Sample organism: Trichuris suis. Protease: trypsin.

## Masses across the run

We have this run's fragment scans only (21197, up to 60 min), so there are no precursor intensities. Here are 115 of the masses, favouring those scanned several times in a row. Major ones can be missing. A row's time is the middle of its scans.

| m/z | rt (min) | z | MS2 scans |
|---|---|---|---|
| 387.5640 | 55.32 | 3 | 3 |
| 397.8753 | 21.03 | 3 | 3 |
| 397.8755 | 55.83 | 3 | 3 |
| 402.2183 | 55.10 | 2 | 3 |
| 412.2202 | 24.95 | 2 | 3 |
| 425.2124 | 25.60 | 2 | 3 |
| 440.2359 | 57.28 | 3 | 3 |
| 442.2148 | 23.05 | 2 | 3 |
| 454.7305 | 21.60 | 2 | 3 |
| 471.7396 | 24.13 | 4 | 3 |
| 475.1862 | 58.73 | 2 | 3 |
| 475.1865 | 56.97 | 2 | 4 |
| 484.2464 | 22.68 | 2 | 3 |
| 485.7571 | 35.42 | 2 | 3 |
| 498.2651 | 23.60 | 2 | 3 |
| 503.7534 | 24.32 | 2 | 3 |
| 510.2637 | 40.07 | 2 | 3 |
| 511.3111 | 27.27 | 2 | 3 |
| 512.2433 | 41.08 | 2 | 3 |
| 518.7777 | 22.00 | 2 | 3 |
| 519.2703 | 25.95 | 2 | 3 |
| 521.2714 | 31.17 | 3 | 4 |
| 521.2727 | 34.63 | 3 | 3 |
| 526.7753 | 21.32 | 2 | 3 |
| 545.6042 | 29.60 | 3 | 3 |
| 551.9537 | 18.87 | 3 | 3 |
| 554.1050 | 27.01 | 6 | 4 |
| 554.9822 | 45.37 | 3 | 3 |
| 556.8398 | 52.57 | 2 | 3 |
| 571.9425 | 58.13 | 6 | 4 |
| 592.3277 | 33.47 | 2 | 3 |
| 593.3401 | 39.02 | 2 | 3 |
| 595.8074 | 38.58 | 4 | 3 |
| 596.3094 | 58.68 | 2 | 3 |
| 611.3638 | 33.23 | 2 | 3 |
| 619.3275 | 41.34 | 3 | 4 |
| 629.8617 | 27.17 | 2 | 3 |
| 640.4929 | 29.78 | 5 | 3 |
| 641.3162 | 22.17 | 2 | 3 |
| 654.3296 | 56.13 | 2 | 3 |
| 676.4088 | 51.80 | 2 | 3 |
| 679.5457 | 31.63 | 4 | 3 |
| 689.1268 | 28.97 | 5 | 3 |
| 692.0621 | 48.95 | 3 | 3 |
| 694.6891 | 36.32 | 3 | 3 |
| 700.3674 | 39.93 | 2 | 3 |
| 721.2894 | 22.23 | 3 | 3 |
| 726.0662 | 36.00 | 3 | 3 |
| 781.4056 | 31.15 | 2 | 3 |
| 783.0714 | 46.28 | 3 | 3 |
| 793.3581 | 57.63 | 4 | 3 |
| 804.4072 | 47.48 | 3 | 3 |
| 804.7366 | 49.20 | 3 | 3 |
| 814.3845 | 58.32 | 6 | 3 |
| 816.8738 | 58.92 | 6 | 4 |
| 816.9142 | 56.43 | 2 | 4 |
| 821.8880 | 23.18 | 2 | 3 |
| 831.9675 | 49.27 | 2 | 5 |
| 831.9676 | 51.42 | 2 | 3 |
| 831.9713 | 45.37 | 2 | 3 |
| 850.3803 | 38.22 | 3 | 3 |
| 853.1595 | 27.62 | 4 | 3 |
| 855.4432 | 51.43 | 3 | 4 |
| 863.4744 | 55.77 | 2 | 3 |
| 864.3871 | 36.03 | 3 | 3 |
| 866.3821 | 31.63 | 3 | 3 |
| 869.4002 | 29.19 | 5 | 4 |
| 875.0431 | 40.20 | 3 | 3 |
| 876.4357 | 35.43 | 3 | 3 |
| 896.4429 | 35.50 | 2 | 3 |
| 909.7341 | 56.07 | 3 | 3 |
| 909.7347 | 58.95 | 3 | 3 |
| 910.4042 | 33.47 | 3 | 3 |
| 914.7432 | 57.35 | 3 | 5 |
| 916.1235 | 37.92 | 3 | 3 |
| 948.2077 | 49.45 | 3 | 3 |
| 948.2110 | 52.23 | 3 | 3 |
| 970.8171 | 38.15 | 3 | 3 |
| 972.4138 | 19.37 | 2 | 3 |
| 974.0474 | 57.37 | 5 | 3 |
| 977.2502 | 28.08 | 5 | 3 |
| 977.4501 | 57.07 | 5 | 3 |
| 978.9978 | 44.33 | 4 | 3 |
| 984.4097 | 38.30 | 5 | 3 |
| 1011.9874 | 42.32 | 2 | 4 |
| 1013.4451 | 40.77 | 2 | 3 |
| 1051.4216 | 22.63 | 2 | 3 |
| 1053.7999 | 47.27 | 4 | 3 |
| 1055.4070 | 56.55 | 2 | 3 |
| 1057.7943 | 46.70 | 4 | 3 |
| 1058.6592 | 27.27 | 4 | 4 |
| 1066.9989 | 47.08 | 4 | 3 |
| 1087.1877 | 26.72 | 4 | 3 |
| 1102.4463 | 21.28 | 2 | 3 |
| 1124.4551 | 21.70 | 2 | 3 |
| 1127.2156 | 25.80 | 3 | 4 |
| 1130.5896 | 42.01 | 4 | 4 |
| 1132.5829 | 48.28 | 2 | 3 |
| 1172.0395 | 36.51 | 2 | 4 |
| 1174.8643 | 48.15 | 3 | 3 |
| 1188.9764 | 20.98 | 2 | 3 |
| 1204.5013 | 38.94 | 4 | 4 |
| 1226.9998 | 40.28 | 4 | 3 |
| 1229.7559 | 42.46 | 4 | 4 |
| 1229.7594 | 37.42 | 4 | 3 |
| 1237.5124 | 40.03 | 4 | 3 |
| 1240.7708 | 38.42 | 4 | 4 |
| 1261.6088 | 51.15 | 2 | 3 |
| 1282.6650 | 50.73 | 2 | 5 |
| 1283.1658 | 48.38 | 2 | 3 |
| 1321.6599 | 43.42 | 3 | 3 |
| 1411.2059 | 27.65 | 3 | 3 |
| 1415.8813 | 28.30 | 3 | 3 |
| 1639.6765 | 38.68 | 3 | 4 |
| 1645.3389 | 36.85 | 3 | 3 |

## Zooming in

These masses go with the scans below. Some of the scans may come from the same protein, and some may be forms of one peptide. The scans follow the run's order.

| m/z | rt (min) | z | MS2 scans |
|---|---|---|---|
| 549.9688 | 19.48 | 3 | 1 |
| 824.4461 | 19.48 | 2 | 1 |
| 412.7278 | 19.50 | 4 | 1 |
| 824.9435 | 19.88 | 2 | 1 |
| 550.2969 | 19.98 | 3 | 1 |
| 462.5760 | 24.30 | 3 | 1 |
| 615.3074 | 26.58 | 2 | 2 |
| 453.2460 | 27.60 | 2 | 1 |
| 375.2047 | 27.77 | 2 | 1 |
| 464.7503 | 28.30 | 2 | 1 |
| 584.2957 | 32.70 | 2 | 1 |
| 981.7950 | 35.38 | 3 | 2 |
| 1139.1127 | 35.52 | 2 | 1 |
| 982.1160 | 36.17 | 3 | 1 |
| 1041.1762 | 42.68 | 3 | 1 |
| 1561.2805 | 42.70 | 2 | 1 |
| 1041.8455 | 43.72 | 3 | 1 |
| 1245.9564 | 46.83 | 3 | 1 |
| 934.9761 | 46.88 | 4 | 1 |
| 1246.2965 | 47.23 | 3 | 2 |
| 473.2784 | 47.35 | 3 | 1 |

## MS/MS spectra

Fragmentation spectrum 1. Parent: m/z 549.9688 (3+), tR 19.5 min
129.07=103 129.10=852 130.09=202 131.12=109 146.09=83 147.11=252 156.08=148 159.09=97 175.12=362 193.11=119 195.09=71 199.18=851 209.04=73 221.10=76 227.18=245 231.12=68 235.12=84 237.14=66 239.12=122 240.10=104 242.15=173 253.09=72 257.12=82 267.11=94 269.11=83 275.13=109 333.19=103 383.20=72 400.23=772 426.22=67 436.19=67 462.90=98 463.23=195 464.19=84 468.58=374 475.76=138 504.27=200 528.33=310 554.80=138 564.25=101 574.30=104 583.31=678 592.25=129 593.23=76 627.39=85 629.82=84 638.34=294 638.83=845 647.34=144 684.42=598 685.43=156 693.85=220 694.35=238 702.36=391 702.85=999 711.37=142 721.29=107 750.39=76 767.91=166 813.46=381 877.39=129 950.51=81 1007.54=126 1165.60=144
Proposed sequence: ILQQGTGHEGVKPQR (prob. 99%)
From: Coronin (M514_12832, A0A085MYA5)
What each peak is:
175.12 → y1
400.23 → y3
528.33 → y4
627.39 → y5
684.42 → y6
813.46 → y7
950.51 → y8
475.76 → y8++
1007.54 → y9
504.27 → y9++
554.80 → y10++
1165.60 → y11
583.31 → y11++
647.34 → y12++
711.37 → y13++
767.91 → y14++
227.18 → b2
383.20 → y3-NH3
574.30 → y11-H2O++
638.34 → y12-H2O++
638.83 → y12-NH3++
702.36 → y13-H2O++
702.85 → y13-NH3++
199.18 → a2
195.09 → internal-GH
239.12 → internal-HE-CO
242.15 → internal-LQ
257.12 → internal-QQ
267.11 → internal-HE

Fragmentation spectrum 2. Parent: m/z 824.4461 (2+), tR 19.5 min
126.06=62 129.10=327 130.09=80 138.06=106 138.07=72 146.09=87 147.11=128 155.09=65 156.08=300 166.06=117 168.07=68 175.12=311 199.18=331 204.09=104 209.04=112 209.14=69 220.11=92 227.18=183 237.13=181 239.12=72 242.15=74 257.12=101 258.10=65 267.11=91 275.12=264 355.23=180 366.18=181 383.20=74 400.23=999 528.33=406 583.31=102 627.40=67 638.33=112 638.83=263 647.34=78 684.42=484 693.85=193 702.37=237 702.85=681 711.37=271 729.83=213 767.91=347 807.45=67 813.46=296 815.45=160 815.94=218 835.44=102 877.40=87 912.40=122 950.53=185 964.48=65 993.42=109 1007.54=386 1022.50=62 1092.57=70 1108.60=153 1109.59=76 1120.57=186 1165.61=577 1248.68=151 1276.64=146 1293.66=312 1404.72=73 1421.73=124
Same neutral mass as scan 1, in a different charge state and at about the same time. Recurring here: scan 1's y7, y8, y9, y11, y11++, y12++, y13++ and y14++.
Proposed sequence: ILQQGTGHEGVKPQR (prob. 99%)
From: Coronin (M514_12832, A0A085MYA5)
What each peak is:
175.12 → y1
400.23 → y3
528.33 → y4
627.40 → y5
684.42 → y6
813.46 → y7
950.53 → y8
1007.54 → y9
1165.61 → y11
583.31 → y11++
1293.66 → y12
647.34 → y12++
1421.73 → y13
711.37 → y13++
767.91 → y14++
227.18 → b2
355.23 → b3
835.44 → b8
964.48 → b9
1120.57 → b11
1248.68 → b12
383.20 → y3-NH3
1276.64 → y12-NH3
638.33 → y12-H2O++
638.83 → y12-NH3++
702.37 → y13-H2O++
702.85 → y13-NH3++
199.18 → a2
807.45 → a8
815.45 → parent-H2O++
815.94 → parent-NH3++
239.12 → internal-HE-CO
242.15 → internal-LQ
257.12 → internal-QQ
267.11 → internal-HE

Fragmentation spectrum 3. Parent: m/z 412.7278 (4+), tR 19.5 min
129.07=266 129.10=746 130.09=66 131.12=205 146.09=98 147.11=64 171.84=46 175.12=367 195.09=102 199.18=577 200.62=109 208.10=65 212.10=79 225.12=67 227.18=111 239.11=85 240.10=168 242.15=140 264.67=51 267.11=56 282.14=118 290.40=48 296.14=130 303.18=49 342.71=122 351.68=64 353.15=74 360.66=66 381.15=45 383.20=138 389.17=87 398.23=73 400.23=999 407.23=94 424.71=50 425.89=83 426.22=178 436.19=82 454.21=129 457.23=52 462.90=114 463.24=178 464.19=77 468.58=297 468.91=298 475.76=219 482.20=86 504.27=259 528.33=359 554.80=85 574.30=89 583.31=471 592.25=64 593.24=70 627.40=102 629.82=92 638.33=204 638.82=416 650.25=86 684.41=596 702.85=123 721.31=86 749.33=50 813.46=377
Same neutral mass as scan 1, in a different charge state and at about the same time. Recurring here: scan 1's y4, y5, y6, y7, y8++, y9++, y10++ and y11++.
Proposed sequence: ILQQGTGHEGVKPQR (prob. 99%)
From: Coronin (M514_12832, A0A085MYA5)
What each peak is:
175.12 → y1
303.18 → y2
400.23 → y3
200.62 → y3++
528.33 → y4
264.67 → y4++
627.40 → y5
684.41 → y6
342.71 → y6++
813.46 → y7
407.23 → y7++
475.76 → y8++
504.27 → y9++
554.80 → y10++
583.31 → y11++
227.18 → b2
383.20 → y3-NH3
398.23 → y7-H2O++
574.30 → y11-H2O++
638.33 → y12-H2O++
638.82 → y12-NH3++
702.85 → y13-NH3++
199.18 → a2
195.09 → internal-GH
239.11 → internal-HE-CO
242.15 → internal-LQ
267.11 → internal-HE
296.14 → internal-TGH
353.15 → internal-GTGH

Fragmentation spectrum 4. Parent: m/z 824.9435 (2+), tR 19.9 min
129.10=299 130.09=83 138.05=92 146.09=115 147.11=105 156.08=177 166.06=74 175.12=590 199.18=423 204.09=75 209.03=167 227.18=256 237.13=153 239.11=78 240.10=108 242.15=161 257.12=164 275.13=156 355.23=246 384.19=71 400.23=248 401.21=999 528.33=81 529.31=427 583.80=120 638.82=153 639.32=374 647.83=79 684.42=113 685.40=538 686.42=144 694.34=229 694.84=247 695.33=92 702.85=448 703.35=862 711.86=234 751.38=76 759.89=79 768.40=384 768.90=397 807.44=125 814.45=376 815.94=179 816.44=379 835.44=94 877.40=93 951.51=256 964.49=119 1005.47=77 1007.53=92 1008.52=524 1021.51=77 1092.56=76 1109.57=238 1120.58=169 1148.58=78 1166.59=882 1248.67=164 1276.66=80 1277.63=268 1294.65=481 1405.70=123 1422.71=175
Relative to scan 1, the neutral mass is about 0.99 Da heavier. The peaks in common include that scan's b2 and y1. Moved by the same mass: scan 1's y3 to 401.21, y4 to 529.31, y6 to 685.40, y7 to 814.45, y8 to 951.51.
Proposed sequence: ILQQGTGHEGVKPQ[Deamidated]R (prob. 95%)
From: Coronin (M514_12832, A0A085MYA5)
What each peak is:
175.12 → y1
401.21 → y3
529.31 → y4
685.40 → y6
814.45 → y7
951.51 → y8
1008.52 → y9
1109.57 → y10
1166.59 → y11
583.80 → y11++
1294.65 → y12
647.83 → y12++
1422.71 → y13
711.86 → y13++
768.40 → y14++
227.18 → b2
355.23 → b3
835.44 → b8
964.49 → b9
1021.51 → b10
1120.58 → b11
1248.67 → b12
384.19 → y3-NH3
1148.58 → y11-H2O
1277.63 → y12-NH3
638.82 → y12-H2O++
639.32 → y12-NH3++
702.85 → y13-H2O++
703.35 → y13-NH3++
759.89 → y14-NH3++
199.18 → a2
815.94 → parent-H2O++
242.15 → internal-LQ
257.12 → internal-QQ
768.90 → y14++ isotope

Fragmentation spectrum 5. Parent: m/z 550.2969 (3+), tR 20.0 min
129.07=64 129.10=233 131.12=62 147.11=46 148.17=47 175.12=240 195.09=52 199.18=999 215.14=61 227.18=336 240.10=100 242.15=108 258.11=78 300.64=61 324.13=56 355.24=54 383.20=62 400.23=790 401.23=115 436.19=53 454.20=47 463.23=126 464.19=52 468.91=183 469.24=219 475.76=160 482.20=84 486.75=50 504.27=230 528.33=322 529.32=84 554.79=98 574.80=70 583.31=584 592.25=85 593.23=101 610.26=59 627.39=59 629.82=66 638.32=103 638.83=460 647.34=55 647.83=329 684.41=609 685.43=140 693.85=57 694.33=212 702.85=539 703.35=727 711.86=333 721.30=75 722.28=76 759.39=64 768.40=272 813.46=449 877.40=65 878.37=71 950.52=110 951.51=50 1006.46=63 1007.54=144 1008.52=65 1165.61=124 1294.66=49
Same neutral mass as scan 4, at another charge and at about the same time. A modification may sit on another residue here, which would move the fragments between the two sites. Recurring here: that scan's b2, b3, y1, y12, y12++, y13++ and y14++.
Proposed sequence: ILQQ[Deamidated]GTGHEGVKPQR (prob. 98%)
From: Coronin (M514_12832, A0A085MYA5)
What each peak is:
175.12 → y1
400.23 → y3
528.33 → y4
627.39 → y5
684.41 → y6
813.46 → y7
950.52 → y8
475.76 → y8++
1007.54 → y9
504.27 → y9++
554.79 → y10++
1165.61 → y11
583.31 → y11++
1294.66 → y12
647.83 → y12++
711.86 → y13++
768.40 → y14++
227.18 → b2
355.24 → b3
383.20 → y3-NH3
574.80 → y11-NH3++
638.83 → y12-H2O++
702.85 → y13-H2O++
703.35 → y13-NH3++
759.39 → y14-H2O++
199.18 → a2
195.09 → internal-GH
242.15 → internal-LQ
258.11 → internal-QQ[Deamidated]
324.13 → internal-GHE

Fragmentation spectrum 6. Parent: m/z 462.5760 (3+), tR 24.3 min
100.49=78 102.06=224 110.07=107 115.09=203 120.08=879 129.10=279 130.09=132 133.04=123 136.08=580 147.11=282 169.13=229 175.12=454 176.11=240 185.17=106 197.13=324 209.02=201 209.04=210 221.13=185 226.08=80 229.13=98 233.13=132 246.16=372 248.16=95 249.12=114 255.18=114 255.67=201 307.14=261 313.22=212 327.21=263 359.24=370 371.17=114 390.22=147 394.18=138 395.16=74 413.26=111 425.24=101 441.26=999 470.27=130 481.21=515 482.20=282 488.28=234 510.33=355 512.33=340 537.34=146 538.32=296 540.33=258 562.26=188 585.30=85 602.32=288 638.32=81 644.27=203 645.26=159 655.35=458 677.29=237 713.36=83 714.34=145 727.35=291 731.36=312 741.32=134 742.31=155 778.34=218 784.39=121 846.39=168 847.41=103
Proposed sequence: RGLNVDENEIAR (prob. 99%)
From: Coronin (M514_12832, A0A085MYA5)
What each peak is:
175.12 → y1
246.16 → y2
359.24 → y3
488.28 → y4
602.32 → y5
731.36 → y6
846.39 → y7
327.21 → b3
441.26 → b4
221.13 → b4++
540.33 → b5
655.35 → b6
784.39 → b7
229.13 → y2-NH3
470.27 → y4-H2O
585.30 → y5-NH3
713.36 → y6-H2O
714.34 → y6-NH3
638.32 → b6-NH3
413.26 → a4
512.33 → a5
102.06 → E immonium

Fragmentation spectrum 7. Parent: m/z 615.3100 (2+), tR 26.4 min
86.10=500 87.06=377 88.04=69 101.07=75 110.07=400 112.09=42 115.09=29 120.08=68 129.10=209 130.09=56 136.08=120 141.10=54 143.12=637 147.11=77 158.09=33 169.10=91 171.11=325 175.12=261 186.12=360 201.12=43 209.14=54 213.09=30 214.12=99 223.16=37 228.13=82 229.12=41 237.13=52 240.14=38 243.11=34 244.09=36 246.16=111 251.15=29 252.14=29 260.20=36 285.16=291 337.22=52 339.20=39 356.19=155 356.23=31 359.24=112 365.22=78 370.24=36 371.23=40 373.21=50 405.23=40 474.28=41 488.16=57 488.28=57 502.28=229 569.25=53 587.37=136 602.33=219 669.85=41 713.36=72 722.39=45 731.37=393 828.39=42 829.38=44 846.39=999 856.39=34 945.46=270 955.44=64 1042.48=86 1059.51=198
Relative to scan 6, this peptide measures about 156.10 Da lighter. Shared peaks include that scan's y1, y2, y3, y4, y5, y6 and y7. Shifted by that mass: scan 6's b3 to 171.11 (b2 here), b4 to 285.16 (b3 here).
Proposed sequence: GLNVDENEIAR (prob. 99%)
From: Coronin (M514_12832, A0A085MYA5)
What each peak is:
175.12 → y1
246.16 → y2
359.24 → y3
488.28 → y4
602.33 → y5
731.37 → y6
846.39 → y7
945.46 → y8
1059.51 → y9
171.11 → b2
285.16 → b3
158.09 → y1-NH3
713.36 → y6-H2O
828.39 → y7-H2O
829.38 → y7-NH3
1042.48 → y9-NH3
143.12 → a2
186.12 → internal-NV-CO
214.12 → internal-NV
228.13 → internal-LN
244.09 → internal-EN
488.16 → internal-DENE
86.10 → L/I immonium
87.06 → N immonium
88.04 → D immonium
112.09 → R-NH3 immonium

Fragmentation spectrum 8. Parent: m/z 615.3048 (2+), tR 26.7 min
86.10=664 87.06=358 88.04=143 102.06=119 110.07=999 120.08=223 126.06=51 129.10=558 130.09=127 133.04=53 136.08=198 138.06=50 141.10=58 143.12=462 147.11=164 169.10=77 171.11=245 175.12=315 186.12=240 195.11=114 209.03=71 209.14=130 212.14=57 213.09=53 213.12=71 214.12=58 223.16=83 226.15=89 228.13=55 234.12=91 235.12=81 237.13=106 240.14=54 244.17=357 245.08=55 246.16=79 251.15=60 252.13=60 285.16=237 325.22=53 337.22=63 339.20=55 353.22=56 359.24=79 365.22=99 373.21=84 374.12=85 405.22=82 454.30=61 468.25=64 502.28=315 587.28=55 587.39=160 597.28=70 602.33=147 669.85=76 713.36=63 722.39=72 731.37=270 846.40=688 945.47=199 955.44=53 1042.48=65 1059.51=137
Same precursor as scan 7 and at about the same time. Shared peaks include scan 7's y1, y2, y3, y5, y6, y7, y8 and y9.
Proposed sequence: GLNVDENEIAR (prob. 90%)
From: Coronin (M514_12832, A0A085MYA5)
What each peak is:
175.12 → y1
246.16 → y2
359.24 → y3
602.33 → y5
731.37 → y6
846.40 → y7
945.47 → y8
1059.51 → y9
171.11 → b2
285.16 → b3
713.36 → y6-H2O
1042.48 → y9-NH3
143.12 → a2
86.10 → L/I immonium
87.06 → N immonium
88.04 → D immonium
102.06 → E immonium

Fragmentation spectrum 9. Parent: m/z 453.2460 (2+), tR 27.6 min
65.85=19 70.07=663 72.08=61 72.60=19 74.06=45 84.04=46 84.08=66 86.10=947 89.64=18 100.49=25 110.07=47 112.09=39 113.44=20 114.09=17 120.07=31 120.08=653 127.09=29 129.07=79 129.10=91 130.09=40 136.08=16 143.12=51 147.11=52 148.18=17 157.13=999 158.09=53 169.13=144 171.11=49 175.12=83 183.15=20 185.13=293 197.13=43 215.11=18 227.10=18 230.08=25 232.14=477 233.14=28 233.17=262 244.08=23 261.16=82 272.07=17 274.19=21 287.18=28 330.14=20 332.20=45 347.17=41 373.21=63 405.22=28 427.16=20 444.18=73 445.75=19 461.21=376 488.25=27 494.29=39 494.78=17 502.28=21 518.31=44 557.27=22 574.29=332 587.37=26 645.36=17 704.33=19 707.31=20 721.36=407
Proposed sequence: AIFLNDGR (prob. 99%)
From: Coronin (M514_12832, A0A085MYA5)
What each peak is:
175.12 → y1
232.14 → y2
347.17 → y3
461.21 → y4
574.29 → y5
721.36 → y6
185.13 → b2
332.20 → b3
158.09 → y1-NH3
215.11 → y2-NH3
330.14 → y3-NH3
444.18 → y4-NH3
557.27 → y5-NH3
157.13 → a2
230.08 → internal-ND
233.17 → internal-IF-CO
261.16 → internal-IF
86.10 → L/I immonium
112.09 → R-NH3 immonium
120.08 → F immonium

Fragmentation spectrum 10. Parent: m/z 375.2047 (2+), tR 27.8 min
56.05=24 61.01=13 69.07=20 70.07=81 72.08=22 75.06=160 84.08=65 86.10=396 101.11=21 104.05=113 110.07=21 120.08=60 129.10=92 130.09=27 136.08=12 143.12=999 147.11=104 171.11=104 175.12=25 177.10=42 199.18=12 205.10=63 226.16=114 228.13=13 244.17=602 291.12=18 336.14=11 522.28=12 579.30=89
Proposed sequence: GIGFMPK (prob. 90%)
From: Coronin (M514_12832, A0A085MYA5)
What each peak is:
147.11 → y1
244.17 → y2
522.28 → y4
579.30 → y5
171.11 → b2
228.13 → b3
129.10 → y1-H2O
130.09 → y1-NH3
226.16 → y2-H2O
143.12 → a2
177.10 → internal-GF-CO
205.10 → internal-GF
336.14 → internal-GFM
70.07 → P immonium
84.08 → K-NH3 immonium
86.10 → L/I immonium
101.11 → K immonium
104.05 → M immonium
120.08 → F immonium

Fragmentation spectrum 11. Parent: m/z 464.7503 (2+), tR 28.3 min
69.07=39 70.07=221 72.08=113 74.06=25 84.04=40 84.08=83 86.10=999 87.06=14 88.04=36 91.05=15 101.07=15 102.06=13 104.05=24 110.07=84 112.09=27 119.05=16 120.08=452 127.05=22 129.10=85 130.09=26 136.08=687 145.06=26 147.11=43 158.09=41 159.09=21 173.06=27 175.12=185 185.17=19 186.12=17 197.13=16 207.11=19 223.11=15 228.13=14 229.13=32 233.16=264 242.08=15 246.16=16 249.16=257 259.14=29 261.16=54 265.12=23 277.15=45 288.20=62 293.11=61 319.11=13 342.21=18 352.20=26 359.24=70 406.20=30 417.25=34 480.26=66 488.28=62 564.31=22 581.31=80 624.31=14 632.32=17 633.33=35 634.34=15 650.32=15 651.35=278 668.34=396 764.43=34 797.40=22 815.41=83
Proposed sequence: IFSTGFTR (prob. 99%)
From: Coronin (M514_12832, A0A085MYA5)
What each peak is:
175.12 → y1
480.26 → y4
581.31 → y5
668.34 → y6
815.41 → y7
261.16 → b2
158.09 → y1-NH3
259.14 → y2-NH3
650.32 → y6-H2O
233.16 → a2
74.06 → T immonium
86.10 → L/I immonium
112.09 → R-NH3 immonium
120.08 → F immonium

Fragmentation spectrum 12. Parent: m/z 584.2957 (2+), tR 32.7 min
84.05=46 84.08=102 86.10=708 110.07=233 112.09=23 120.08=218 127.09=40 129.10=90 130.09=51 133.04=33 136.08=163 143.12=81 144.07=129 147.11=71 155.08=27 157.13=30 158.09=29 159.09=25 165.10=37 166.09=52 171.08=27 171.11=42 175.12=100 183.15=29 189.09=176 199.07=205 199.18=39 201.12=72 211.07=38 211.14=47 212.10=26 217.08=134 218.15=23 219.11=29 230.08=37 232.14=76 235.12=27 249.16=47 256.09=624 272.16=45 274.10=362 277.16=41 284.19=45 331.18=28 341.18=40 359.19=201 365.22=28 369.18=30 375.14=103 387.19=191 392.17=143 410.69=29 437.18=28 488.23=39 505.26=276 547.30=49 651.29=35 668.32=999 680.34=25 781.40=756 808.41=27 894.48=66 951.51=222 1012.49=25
Proposed sequence: DTGLIYLC[Carbamidomethyl]GR (prob. 99%)
From: Coronin (M514_12832, A0A085MYA5)
What each peak is:
175.12 → y1
232.14 → y2
392.17 → y3
505.26 → y4
668.32 → y5
781.40 → y6
894.48 → y7
951.51 → y8
217.08 → b2
274.10 → b3
387.19 → b4
158.09 → y1-NH3
375.14 → y3-NH3
488.23 → y4-NH3
651.29 → y5-NH3
199.07 → b2-H2O
256.09 → b3-H2O
369.18 → b4-H2O
189.09 → a2
359.19 → a4
143.12 → internal-GL-CO
171.11 → internal-GL
249.16 → internal-IY-CO
272.16 → internal-TGL
277.16 → internal-IY
284.19 → internal-GLI
437.18 → internal-YLC[Carbamidomethyl]
86.10 → L/I immonium
112.09 → R-NH3 immonium
133.04 → C(cam) immonium
136.08 → Y immonium

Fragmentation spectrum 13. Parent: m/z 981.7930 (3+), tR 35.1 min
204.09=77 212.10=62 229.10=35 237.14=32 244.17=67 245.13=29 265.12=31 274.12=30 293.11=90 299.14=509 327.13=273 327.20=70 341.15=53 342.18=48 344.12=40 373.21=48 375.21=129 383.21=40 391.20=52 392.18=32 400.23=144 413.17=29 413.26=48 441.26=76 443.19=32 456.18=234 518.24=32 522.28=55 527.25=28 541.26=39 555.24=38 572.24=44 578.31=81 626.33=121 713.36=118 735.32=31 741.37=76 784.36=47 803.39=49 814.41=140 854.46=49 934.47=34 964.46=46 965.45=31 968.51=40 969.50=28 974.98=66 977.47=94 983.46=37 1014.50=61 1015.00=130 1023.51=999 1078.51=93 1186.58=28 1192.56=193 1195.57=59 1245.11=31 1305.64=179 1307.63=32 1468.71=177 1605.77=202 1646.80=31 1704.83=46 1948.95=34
Proposed sequence: YYEVNNDPPFVHYINTYTSPEPQR (prob. 99%)
From: Coronin (M514_12832, A0A085MYA5)
What each peak is:
400.23 → y3
626.33 → y5
713.36 → y6
814.41 → y7
977.47 → y8
1078.51 → y9
1192.56 → y10
1305.64 → y11
1468.71 → y12
1605.77 → y13
803.39 → y13++
1704.83 → y14
1948.95 → y16
974.98 → y16++
1023.51 → y17++
327.13 → b2
456.18 → b3
555.24 → b4
383.21 → y3-NH3
1014.50 → y17-H2O++
1015.00 → y17-NH3++
299.14 → a2
527.25 → a4
237.14 → internal-VH
245.13 → internal-PF
265.12 → internal-TY
293.11 → internal-YE
342.18 → internal-PPF
344.12 → internal-NND
391.20 → internal-YIN
392.18 → internal-YEV
443.19 → internal-VNND
578.31 → internal-PPFVH
741.37 → internal-PPFVHY

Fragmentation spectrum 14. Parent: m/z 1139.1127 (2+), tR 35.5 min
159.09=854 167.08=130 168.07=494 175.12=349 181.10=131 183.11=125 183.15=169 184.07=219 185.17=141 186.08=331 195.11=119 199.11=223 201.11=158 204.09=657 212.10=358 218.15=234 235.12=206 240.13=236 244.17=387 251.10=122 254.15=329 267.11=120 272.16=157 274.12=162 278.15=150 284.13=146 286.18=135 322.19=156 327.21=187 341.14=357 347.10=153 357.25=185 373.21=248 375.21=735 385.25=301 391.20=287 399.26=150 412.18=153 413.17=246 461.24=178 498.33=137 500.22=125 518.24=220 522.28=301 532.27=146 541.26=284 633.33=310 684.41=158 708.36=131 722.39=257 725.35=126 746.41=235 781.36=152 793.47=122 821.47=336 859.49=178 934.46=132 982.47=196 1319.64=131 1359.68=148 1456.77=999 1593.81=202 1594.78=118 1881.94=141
Proposed sequence: VTAILWHPTANN[Deamidated]VLLTAGADAK (prob. 45%); else VTAILWHPTAN[Deamidated]NVLLTAGADAK (prob. 45%)
From: Coronin (M514_12832, A0A085MYA5)
What each peak is, taking the likeliest candidate:
218.15 → y2
461.24 → y5
532.27 → y6
633.33 → y7
746.41 → y8
859.49 → y9
1456.77 → y15
1593.81 → y16
272.16 → b3
385.25 → b4
498.33 → b5
684.41 → b6
821.47 → b7
183.11 → b2-H2O
254.15 → b3-H2O
244.17 → a3
357.25 → a4
793.47 → a7
286.18 → internal-TAI
399.26 → internal-TAIL
159.09 → W immonium

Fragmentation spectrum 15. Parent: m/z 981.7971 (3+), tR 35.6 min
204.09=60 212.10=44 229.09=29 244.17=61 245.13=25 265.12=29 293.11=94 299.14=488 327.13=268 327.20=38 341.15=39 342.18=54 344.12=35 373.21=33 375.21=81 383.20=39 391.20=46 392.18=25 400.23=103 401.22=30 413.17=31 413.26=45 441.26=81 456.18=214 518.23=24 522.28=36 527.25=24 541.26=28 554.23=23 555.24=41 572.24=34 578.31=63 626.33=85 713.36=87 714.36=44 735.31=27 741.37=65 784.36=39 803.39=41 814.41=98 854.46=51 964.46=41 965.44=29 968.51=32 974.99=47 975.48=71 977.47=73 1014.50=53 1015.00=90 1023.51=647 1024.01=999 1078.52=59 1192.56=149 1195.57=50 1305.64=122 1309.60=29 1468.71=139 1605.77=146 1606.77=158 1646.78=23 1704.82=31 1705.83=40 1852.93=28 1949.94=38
Same precursor as scan 13. The peaks in common include that scan's y9, y10, y11, y12, y13, y13++, y16++ and y17++.
Proposed sequence: YYEVNNDPPFVHYINTYTSPEPQR (prob. 90%)
From: Coronin (M514_12832, A0A085MYA5)
What each peak is:
400.23 → y3
626.33 → y5
713.36 → y6
814.41 → y7
977.47 → y8
1078.52 → y9
1192.56 → y10
1305.64 → y11
1468.71 → y12
1605.77 → y13
803.39 → y13++
974.99 → y16++
1023.51 → y17++
327.13 → b2
456.18 → b3
555.24 → b4
383.20 → y3-NH3
1014.50 → y17-H2O++
1015.00 → y17-NH3++
299.14 → a2
527.25 → a4
229.09 → internal-NN
245.13 → internal-PF
265.12 → internal-TY
293.11 → internal-YE
342.18 → internal-PPF
344.12 → internal-NND
391.20 → internal-YIN
578.31 → internal-PPFVH
741.37 → internal-PPFVHY
975.48 → y16++ isotope
1024.01 → y17++ isotope
1606.77 → y13 isotope

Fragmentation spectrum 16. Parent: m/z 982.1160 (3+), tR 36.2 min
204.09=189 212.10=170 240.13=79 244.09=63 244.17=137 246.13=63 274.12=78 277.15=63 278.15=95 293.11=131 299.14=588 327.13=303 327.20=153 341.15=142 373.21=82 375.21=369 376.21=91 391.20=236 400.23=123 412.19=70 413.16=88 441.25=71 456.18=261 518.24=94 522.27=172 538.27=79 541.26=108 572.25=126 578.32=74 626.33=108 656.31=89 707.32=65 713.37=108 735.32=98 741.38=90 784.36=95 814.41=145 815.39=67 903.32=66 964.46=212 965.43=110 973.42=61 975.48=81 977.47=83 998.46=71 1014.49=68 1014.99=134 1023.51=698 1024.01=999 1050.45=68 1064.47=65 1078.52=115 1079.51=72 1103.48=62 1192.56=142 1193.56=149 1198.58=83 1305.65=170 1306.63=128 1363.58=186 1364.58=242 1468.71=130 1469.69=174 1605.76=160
Proposed sequence: YYEVN[Deamidated]NDPPFVHYINTYTSPEPQR (prob. 25%); else YYEVNN[Deamidated]DPPFVHYINTYTSPEPQR (prob. 25%); else YYEVNNDPPFVHYIN[Deamidated]TYTSPEPQR (prob. 10%); else YYEVNNDPPFVHYINTYTSPEPQR via the M+1 peak (prob. 5%)
From: Coronin (M514_12832, A0A085MYA5), if the peptide is right
What each peak is, taking the likeliest candidate:
400.23 → y3
626.33 → y5
713.37 → y6
814.41 → y7
977.47 → y8
1078.52 → y9
1192.56 → y10
1305.65 → y11
1468.71 → y12
1605.76 → y13
1023.51 → y17++
327.13 → b2
456.18 → b3
1014.49 → y17-H2O++
1014.99 → y17-NH3++
299.14 → a2
391.20 → internal-YIN
441.25 → internal-PPFV
741.38 → internal-PPFVHY
1024.01 → y17++ isotope
1193.56 → y10 isotope

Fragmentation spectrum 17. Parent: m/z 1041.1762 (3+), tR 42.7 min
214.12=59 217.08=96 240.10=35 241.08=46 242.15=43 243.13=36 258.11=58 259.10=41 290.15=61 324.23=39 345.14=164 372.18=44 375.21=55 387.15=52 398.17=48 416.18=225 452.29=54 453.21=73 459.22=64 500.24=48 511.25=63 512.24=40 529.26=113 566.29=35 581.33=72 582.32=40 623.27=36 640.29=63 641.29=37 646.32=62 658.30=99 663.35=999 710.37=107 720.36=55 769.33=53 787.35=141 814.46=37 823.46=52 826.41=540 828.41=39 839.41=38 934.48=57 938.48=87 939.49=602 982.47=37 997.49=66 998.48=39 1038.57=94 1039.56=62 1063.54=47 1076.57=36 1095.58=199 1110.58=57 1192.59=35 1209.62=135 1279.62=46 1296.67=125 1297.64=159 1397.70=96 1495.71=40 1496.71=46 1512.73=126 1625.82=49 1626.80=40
Proposed sequence: SEQALEEPIIQEELDTSNGVLYPLYDR (prob. 99%)
From: Coronin (M514_12832, A0A085MYA5)
What each peak is:
290.15 → y2
453.21 → y3
566.29 → y4
663.35 → y5
826.41 → y6
939.49 → y7
1038.57 → y8
1095.58 → y9
1209.62 → y10
1296.67 → y11
1397.70 → y12
1512.73 → y13
1625.82 → y14
217.08 → b2
345.14 → b3
416.18 → b4
529.26 → b5
658.30 → b6
787.35 → b7
997.49 → b9
1110.58 → b10
1496.71 → b13
646.32 → y5-NH3
1192.59 → y10-NH3
1279.62 → y11-NH3
1495.71 → y13-NH3
398.17 → b4-H2O
511.25 → b5-H2O
512.24 → b5-NH3
640.29 → b6-H2O
769.33 → b7-H2O
240.10 → internal-EQ-H2O
241.08 → internal-EE-H2O
242.15 → internal-IQ
243.13 → internal-LE
258.11 → internal-EQ
259.10 → internal-EE
324.23 → internal-PII
372.18 → internal-LEE
387.15 → internal-QEE
452.29 → internal-PIIQ
500.24 → internal-IQEE
581.33 → internal-PIIQE
710.37 → internal-PIIQEE

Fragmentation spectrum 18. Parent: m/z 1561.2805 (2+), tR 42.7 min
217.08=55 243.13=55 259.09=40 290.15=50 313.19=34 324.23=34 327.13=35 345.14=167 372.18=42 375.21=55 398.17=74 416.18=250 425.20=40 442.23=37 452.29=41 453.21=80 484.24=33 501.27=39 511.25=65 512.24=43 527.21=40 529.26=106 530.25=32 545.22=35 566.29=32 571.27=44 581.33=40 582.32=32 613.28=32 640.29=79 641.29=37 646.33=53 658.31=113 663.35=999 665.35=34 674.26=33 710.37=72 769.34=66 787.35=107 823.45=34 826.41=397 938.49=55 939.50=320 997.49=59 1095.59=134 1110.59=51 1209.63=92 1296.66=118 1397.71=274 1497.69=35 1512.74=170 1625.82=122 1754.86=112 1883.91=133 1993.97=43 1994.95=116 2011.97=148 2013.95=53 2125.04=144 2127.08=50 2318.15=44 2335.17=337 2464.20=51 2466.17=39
The same neutral mass as scan 17, at another charge and at about the same time. The peaks in common include that scan's y6, y7, y9, y10, y11, y12, y13 and y14.
Proposed sequence: SEQALEEPIIQEELDTSNGVLYPLYDR (prob. 90%)
From: Coronin (M514_12832, A0A085MYA5)
What each peak is:
290.15 → y2
453.21 → y3
566.29 → y4
663.35 → y5
826.41 → y6
939.50 → y7
1095.59 → y9
1209.63 → y10
1296.66 → y11
1397.71 → y12
1512.74 → y13
1625.82 → y14
1754.86 → y15
1883.91 → y16
2011.97 → y17
2125.04 → y18
2335.17 → y20
217.08 → b2
345.14 → b3
416.18 → b4
529.26 → b5
658.31 → b6
787.35 → b7
997.49 → b9
1993.97 → y17-H2O
1994.95 → y17-NH3
2318.15 → y20-NH3
327.13 → b3-H2O
398.17 → b4-H2O
511.25 → b5-H2O
640.29 → b6-H2O
769.34 → b7-H2O
501.27 → a5
243.13 → internal-LE
259.09 → internal-EE
313.19 → internal-QAL
324.23 → internal-PII
372.18 → internal-LEE
442.23 → internal-EQAL
452.29 → internal-PIIQ
581.33 → internal-PIIQE
710.37 → internal-PIIQEE

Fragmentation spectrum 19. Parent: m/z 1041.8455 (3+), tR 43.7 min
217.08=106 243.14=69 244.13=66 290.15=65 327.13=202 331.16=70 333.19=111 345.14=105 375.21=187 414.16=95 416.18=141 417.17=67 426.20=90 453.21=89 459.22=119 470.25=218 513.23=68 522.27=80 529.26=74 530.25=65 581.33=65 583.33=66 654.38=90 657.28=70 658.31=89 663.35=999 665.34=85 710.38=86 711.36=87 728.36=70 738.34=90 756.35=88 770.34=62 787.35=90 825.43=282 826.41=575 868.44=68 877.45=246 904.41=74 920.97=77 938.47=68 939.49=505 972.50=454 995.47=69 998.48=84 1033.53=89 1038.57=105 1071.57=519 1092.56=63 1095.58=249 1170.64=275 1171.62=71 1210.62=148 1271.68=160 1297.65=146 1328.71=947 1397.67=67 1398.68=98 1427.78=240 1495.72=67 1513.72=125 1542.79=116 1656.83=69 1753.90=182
Proposed sequence: SEQALEEPIIQEELDTSN[Deamidated]GVLYPLYDR via the M+1 peak (prob. 90%)
From: Coronin (M514_12832, A0A085MYA5)
What each peak is:
290.15 → y2
453.21 → y3
663.35 → y5
826.41 → y6
939.49 → y7
470.25 → y7++
1038.57 → y8
1095.58 → y9
1210.62 → y10
1297.65 → y11
1398.68 → y12
1513.72 → y13
217.08 → b2
345.14 → b3
416.18 → b4
529.26 → b5
658.31 → b6
787.35 → b7
1495.72 → y13-H2O
327.13 → b3-H2O
1092.56 → b10-H2O
243.14 → internal-LE
581.33 → internal-PIIQE
710.38 → internal-PIIQEE

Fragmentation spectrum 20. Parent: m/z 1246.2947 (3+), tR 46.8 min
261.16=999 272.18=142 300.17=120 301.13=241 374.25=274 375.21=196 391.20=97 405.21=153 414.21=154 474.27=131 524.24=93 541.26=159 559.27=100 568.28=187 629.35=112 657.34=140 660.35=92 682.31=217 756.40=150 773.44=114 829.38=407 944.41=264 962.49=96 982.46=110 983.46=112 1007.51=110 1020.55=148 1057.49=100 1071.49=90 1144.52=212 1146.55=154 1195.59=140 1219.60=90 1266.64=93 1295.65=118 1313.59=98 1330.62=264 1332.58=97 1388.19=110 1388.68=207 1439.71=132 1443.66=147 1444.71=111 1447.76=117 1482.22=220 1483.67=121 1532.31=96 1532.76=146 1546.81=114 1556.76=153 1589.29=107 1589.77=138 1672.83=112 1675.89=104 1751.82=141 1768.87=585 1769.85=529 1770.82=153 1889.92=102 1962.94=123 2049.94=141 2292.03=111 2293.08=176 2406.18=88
Proposed sequence: IFLWNVSTGEALIEISGHPDLIWSIDFNYNGSK via the M+1 peak (prob. 80%); else IFLWN[Deamidated]VSTGEALIEISGHPDLIWSIDFNYNGSK (prob. 20%)
From: Coronin (M514_12832, A0A085MYA5)
What each peak is, taking the likeliest candidate:
405.21 → y4
568.28 → y5
682.31 → y6
829.38 → y7
944.41 → y8
1057.49 → y9
1144.52 → y10
1330.62 → y11
1443.66 → y12
1556.76 → y13
1768.87 → y15
1962.94 → y17
2049.94 → y18
1146.55 → y20++
1388.19 → y25++
1482.22 → y27++
261.16 → b2
374.25 → b3
773.44 → b6
1313.59 → y11-NH3
1751.82 → y15-NH3
1672.83 → y30-H2O++
657.34 → b5-NH3
756.40 → b6-NH3
272.18 → internal-LW-CO
300.17 → internal-LW
301.13 → internal-WN
414.21 → internal-LWN

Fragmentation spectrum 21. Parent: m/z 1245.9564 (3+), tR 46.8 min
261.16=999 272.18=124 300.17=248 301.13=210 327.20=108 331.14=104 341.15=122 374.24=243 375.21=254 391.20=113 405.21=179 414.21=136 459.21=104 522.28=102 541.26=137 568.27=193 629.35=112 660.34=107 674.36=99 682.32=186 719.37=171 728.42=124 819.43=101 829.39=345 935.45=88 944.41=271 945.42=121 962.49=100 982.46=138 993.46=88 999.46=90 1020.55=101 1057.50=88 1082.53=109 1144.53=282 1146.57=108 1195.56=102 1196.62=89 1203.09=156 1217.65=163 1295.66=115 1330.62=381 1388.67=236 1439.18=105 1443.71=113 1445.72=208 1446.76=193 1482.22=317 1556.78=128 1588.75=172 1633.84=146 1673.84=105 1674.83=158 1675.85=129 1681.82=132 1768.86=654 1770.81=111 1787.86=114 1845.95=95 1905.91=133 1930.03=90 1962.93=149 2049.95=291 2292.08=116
Proposed sequence: IFLWNVSTGEALIEISGHPDLIWSIDFNYNGSK (prob. 99%)
From: Coronin (M514_12832, A0A085MYA5)
What each peak is:
405.21 → y4
568.27 → y5
682.32 → y6
829.39 → y7
944.41 → y8
1057.50 → y9
1144.53 → y10
1330.62 → y11
1443.71 → y12
1556.78 → y13
1768.86 → y15
1905.91 → y16
1962.93 → y17
2049.95 → y18
2292.08 → y20
1146.57 → y20++
1203.09 → y21++
1482.22 → y27++
1588.75 → y29++
1681.82 → y30++
261.16 → b2
374.24 → b3
674.36 → b5
1445.72 → b26-NH3++
272.18 → internal-LW-CO
300.17 → internal-LW
301.13 → internal-WN
414.21 → internal-LWN

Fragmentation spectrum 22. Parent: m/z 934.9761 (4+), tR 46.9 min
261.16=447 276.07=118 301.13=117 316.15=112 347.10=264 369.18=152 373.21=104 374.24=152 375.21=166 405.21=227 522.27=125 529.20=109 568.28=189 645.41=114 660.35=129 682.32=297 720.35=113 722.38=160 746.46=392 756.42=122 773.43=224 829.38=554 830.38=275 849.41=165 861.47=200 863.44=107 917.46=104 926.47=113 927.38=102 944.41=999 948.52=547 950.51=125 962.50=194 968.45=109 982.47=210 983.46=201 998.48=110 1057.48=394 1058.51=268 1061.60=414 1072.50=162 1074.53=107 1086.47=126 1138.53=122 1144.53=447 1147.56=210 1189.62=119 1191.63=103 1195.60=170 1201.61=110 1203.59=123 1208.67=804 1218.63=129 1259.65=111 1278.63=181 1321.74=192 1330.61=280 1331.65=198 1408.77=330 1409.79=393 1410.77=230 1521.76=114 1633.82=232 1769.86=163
Proposed sequence: IFLWNVSTGEALIEISGHPDLIWSIDFNYNGSK via the M+1 peak (prob. 90%)
From: Coronin (M514_12832, A0A085MYA5)
What each peak is:
405.21 → y4
568.28 → y5
682.32 → y6
829.38 → y7
944.41 → y8
1057.48 → y9
1144.53 → y10
1330.61 → y11
1259.65 → y22++
261.16 → b2
374.24 → b3
773.43 → b6
1147.56 → b10
1218.63 → b11
927.38 → y8-NH3
756.42 → b6-NH3
316.15 → internal-SID

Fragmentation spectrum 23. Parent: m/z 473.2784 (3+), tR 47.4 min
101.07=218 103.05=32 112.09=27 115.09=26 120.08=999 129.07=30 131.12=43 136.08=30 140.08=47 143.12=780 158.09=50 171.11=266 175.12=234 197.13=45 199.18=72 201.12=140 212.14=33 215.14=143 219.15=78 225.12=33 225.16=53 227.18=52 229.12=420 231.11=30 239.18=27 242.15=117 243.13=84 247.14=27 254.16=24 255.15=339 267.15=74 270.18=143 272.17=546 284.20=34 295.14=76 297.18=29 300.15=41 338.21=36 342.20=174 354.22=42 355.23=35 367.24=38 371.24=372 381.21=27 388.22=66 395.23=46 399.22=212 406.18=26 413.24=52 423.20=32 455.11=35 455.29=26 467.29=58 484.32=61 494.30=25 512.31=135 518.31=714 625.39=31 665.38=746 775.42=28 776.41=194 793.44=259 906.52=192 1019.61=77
Proposed sequence: GLVEILQFFVPR (prob. 99%)
From: Coronin (M514_12832, A0A085MYA5)
What each peak is:
175.12 → y1
272.17 → y2
371.24 → y3
518.31 → y4
665.38 → y5
793.44 → y6
906.52 → y7
1019.61 → y8
171.11 → b2
270.18 → b3
399.22 → b4
512.31 → b5
625.39 → b6
158.09 → y1-NH3
254.16 → y2-H2O
255.15 → y2-NH3
354.22 → y3-NH3
776.41 → y6-NH3
381.21 → b4-H2O
494.30 → b5-H2O
143.12 → a2
197.13 → internal-VP
199.18 → internal-IL-CO
201.12 → internal-VE-CO
215.14 → internal-EI-CO
219.15 → internal-FV-CO
225.12 → internal-EI-H2O
227.18 → internal-IL
229.12 → internal-VE
242.15 → internal-LQ
243.13 → internal-EI
247.14 → internal-FV
267.15 → internal-FF-CO
295.14 → internal-FF
342.20 → internal-LVE
355.23 → internal-ILQ
423.20 → internal-QFF
455.29 → internal-LVEI
101.07 → Q immonium
112.09 → R-NH3 immonium
120.08 → F immonium

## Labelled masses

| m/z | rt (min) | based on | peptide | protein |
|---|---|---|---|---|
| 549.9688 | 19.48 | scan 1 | ILQQGTGHEGVKPQR | Coronin (A0A085MYA5) |
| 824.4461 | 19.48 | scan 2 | ILQQGTGHEGVKPQR | Coronin (A0A085MYA5) |
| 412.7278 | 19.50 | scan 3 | ILQQGTGHEGVKPQR | Coronin (A0A085MYA5) |
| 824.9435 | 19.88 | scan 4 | ILQQGTGHEGVKPQ[Deamidated]R | Coronin (A0A085MYA5) |
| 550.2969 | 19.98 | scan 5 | ILQQ[Deamidated]GTGHEGVKPQR | Coronin (A0A085MYA5) |
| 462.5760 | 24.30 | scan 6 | RGLNVDENEIAR | Coronin (A0A085MYA5) |
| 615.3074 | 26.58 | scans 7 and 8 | GLNVDENEIAR | Coronin (A0A085MYA5) |
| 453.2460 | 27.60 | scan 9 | AIFLNDGR | Coronin (A0A085MYA5) |
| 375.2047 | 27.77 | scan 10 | GIGFMPK | Coronin (A0A085MYA5) |
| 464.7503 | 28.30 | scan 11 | IFSTGFTR | Coronin (A0A085MYA5) |
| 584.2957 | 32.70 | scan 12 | DTGLIYLC[Carbamidomethyl]GR | Coronin (A0A085MYA5) |
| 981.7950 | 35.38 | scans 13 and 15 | YYEVNNDPPFVHYINTYTSPEPQR | Coronin (A0A085MYA5) |
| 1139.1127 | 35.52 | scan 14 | VTAILWHPTANN[Deamidated]VLLTAGADAK (site uncertain) | Coronin (A0A085MYA5) |
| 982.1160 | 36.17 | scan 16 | YYEVN[Deamidated]NDPPFVHYINTYTSPEPQR (only a guess) | Coronin (A0A085MYA5), if the peptide is right |
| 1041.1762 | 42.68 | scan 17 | SEQALEEPIIQEELDTSNGVLYPLYDR | Coronin (A0A085MYA5) |
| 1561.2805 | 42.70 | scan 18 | SEQALEEPIIQEELDTSNGVLYPLYDR | Coronin (A0A085MYA5) |
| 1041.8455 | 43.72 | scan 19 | SEQALEEPIIQEELDTSN[Deamidated]GVLYPLYDR via the M+1 peak | Coronin (A0A085MYA5) |
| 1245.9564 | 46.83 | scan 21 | IFLWNVSTGEALIEISGHPDLIWSIDFNYNGSK | Coronin (A0A085MYA5) |
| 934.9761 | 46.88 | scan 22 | IFLWNVSTGEALIEISGHPDLIWSIDFNYNGSK via the M+1 peak | Coronin (A0A085MYA5) |
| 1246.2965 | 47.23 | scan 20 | IFLWNVSTGEALIEISGHPDLIWSIDFNYNGSK via the M+1 peak (uncertain) | Coronin (A0A085MYA5) |
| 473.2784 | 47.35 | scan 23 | GLVEILQFFVPR | Coronin (A0A085MYA5) |

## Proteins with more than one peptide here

- Scans 1, 2, 3, 4, 5, 6, 7, 8, 9, 10, 11, 12, 13, 14, 15, 17, 18, 19, 20, 21, 22 and 23: 12 peptides of Coronin (M514_12832, A0A085MYA5). These scans cover residues 670-724, 744-774, 784-820, 827-869 and 877-888 of its 1299 residues. Scan 16 may belong here too.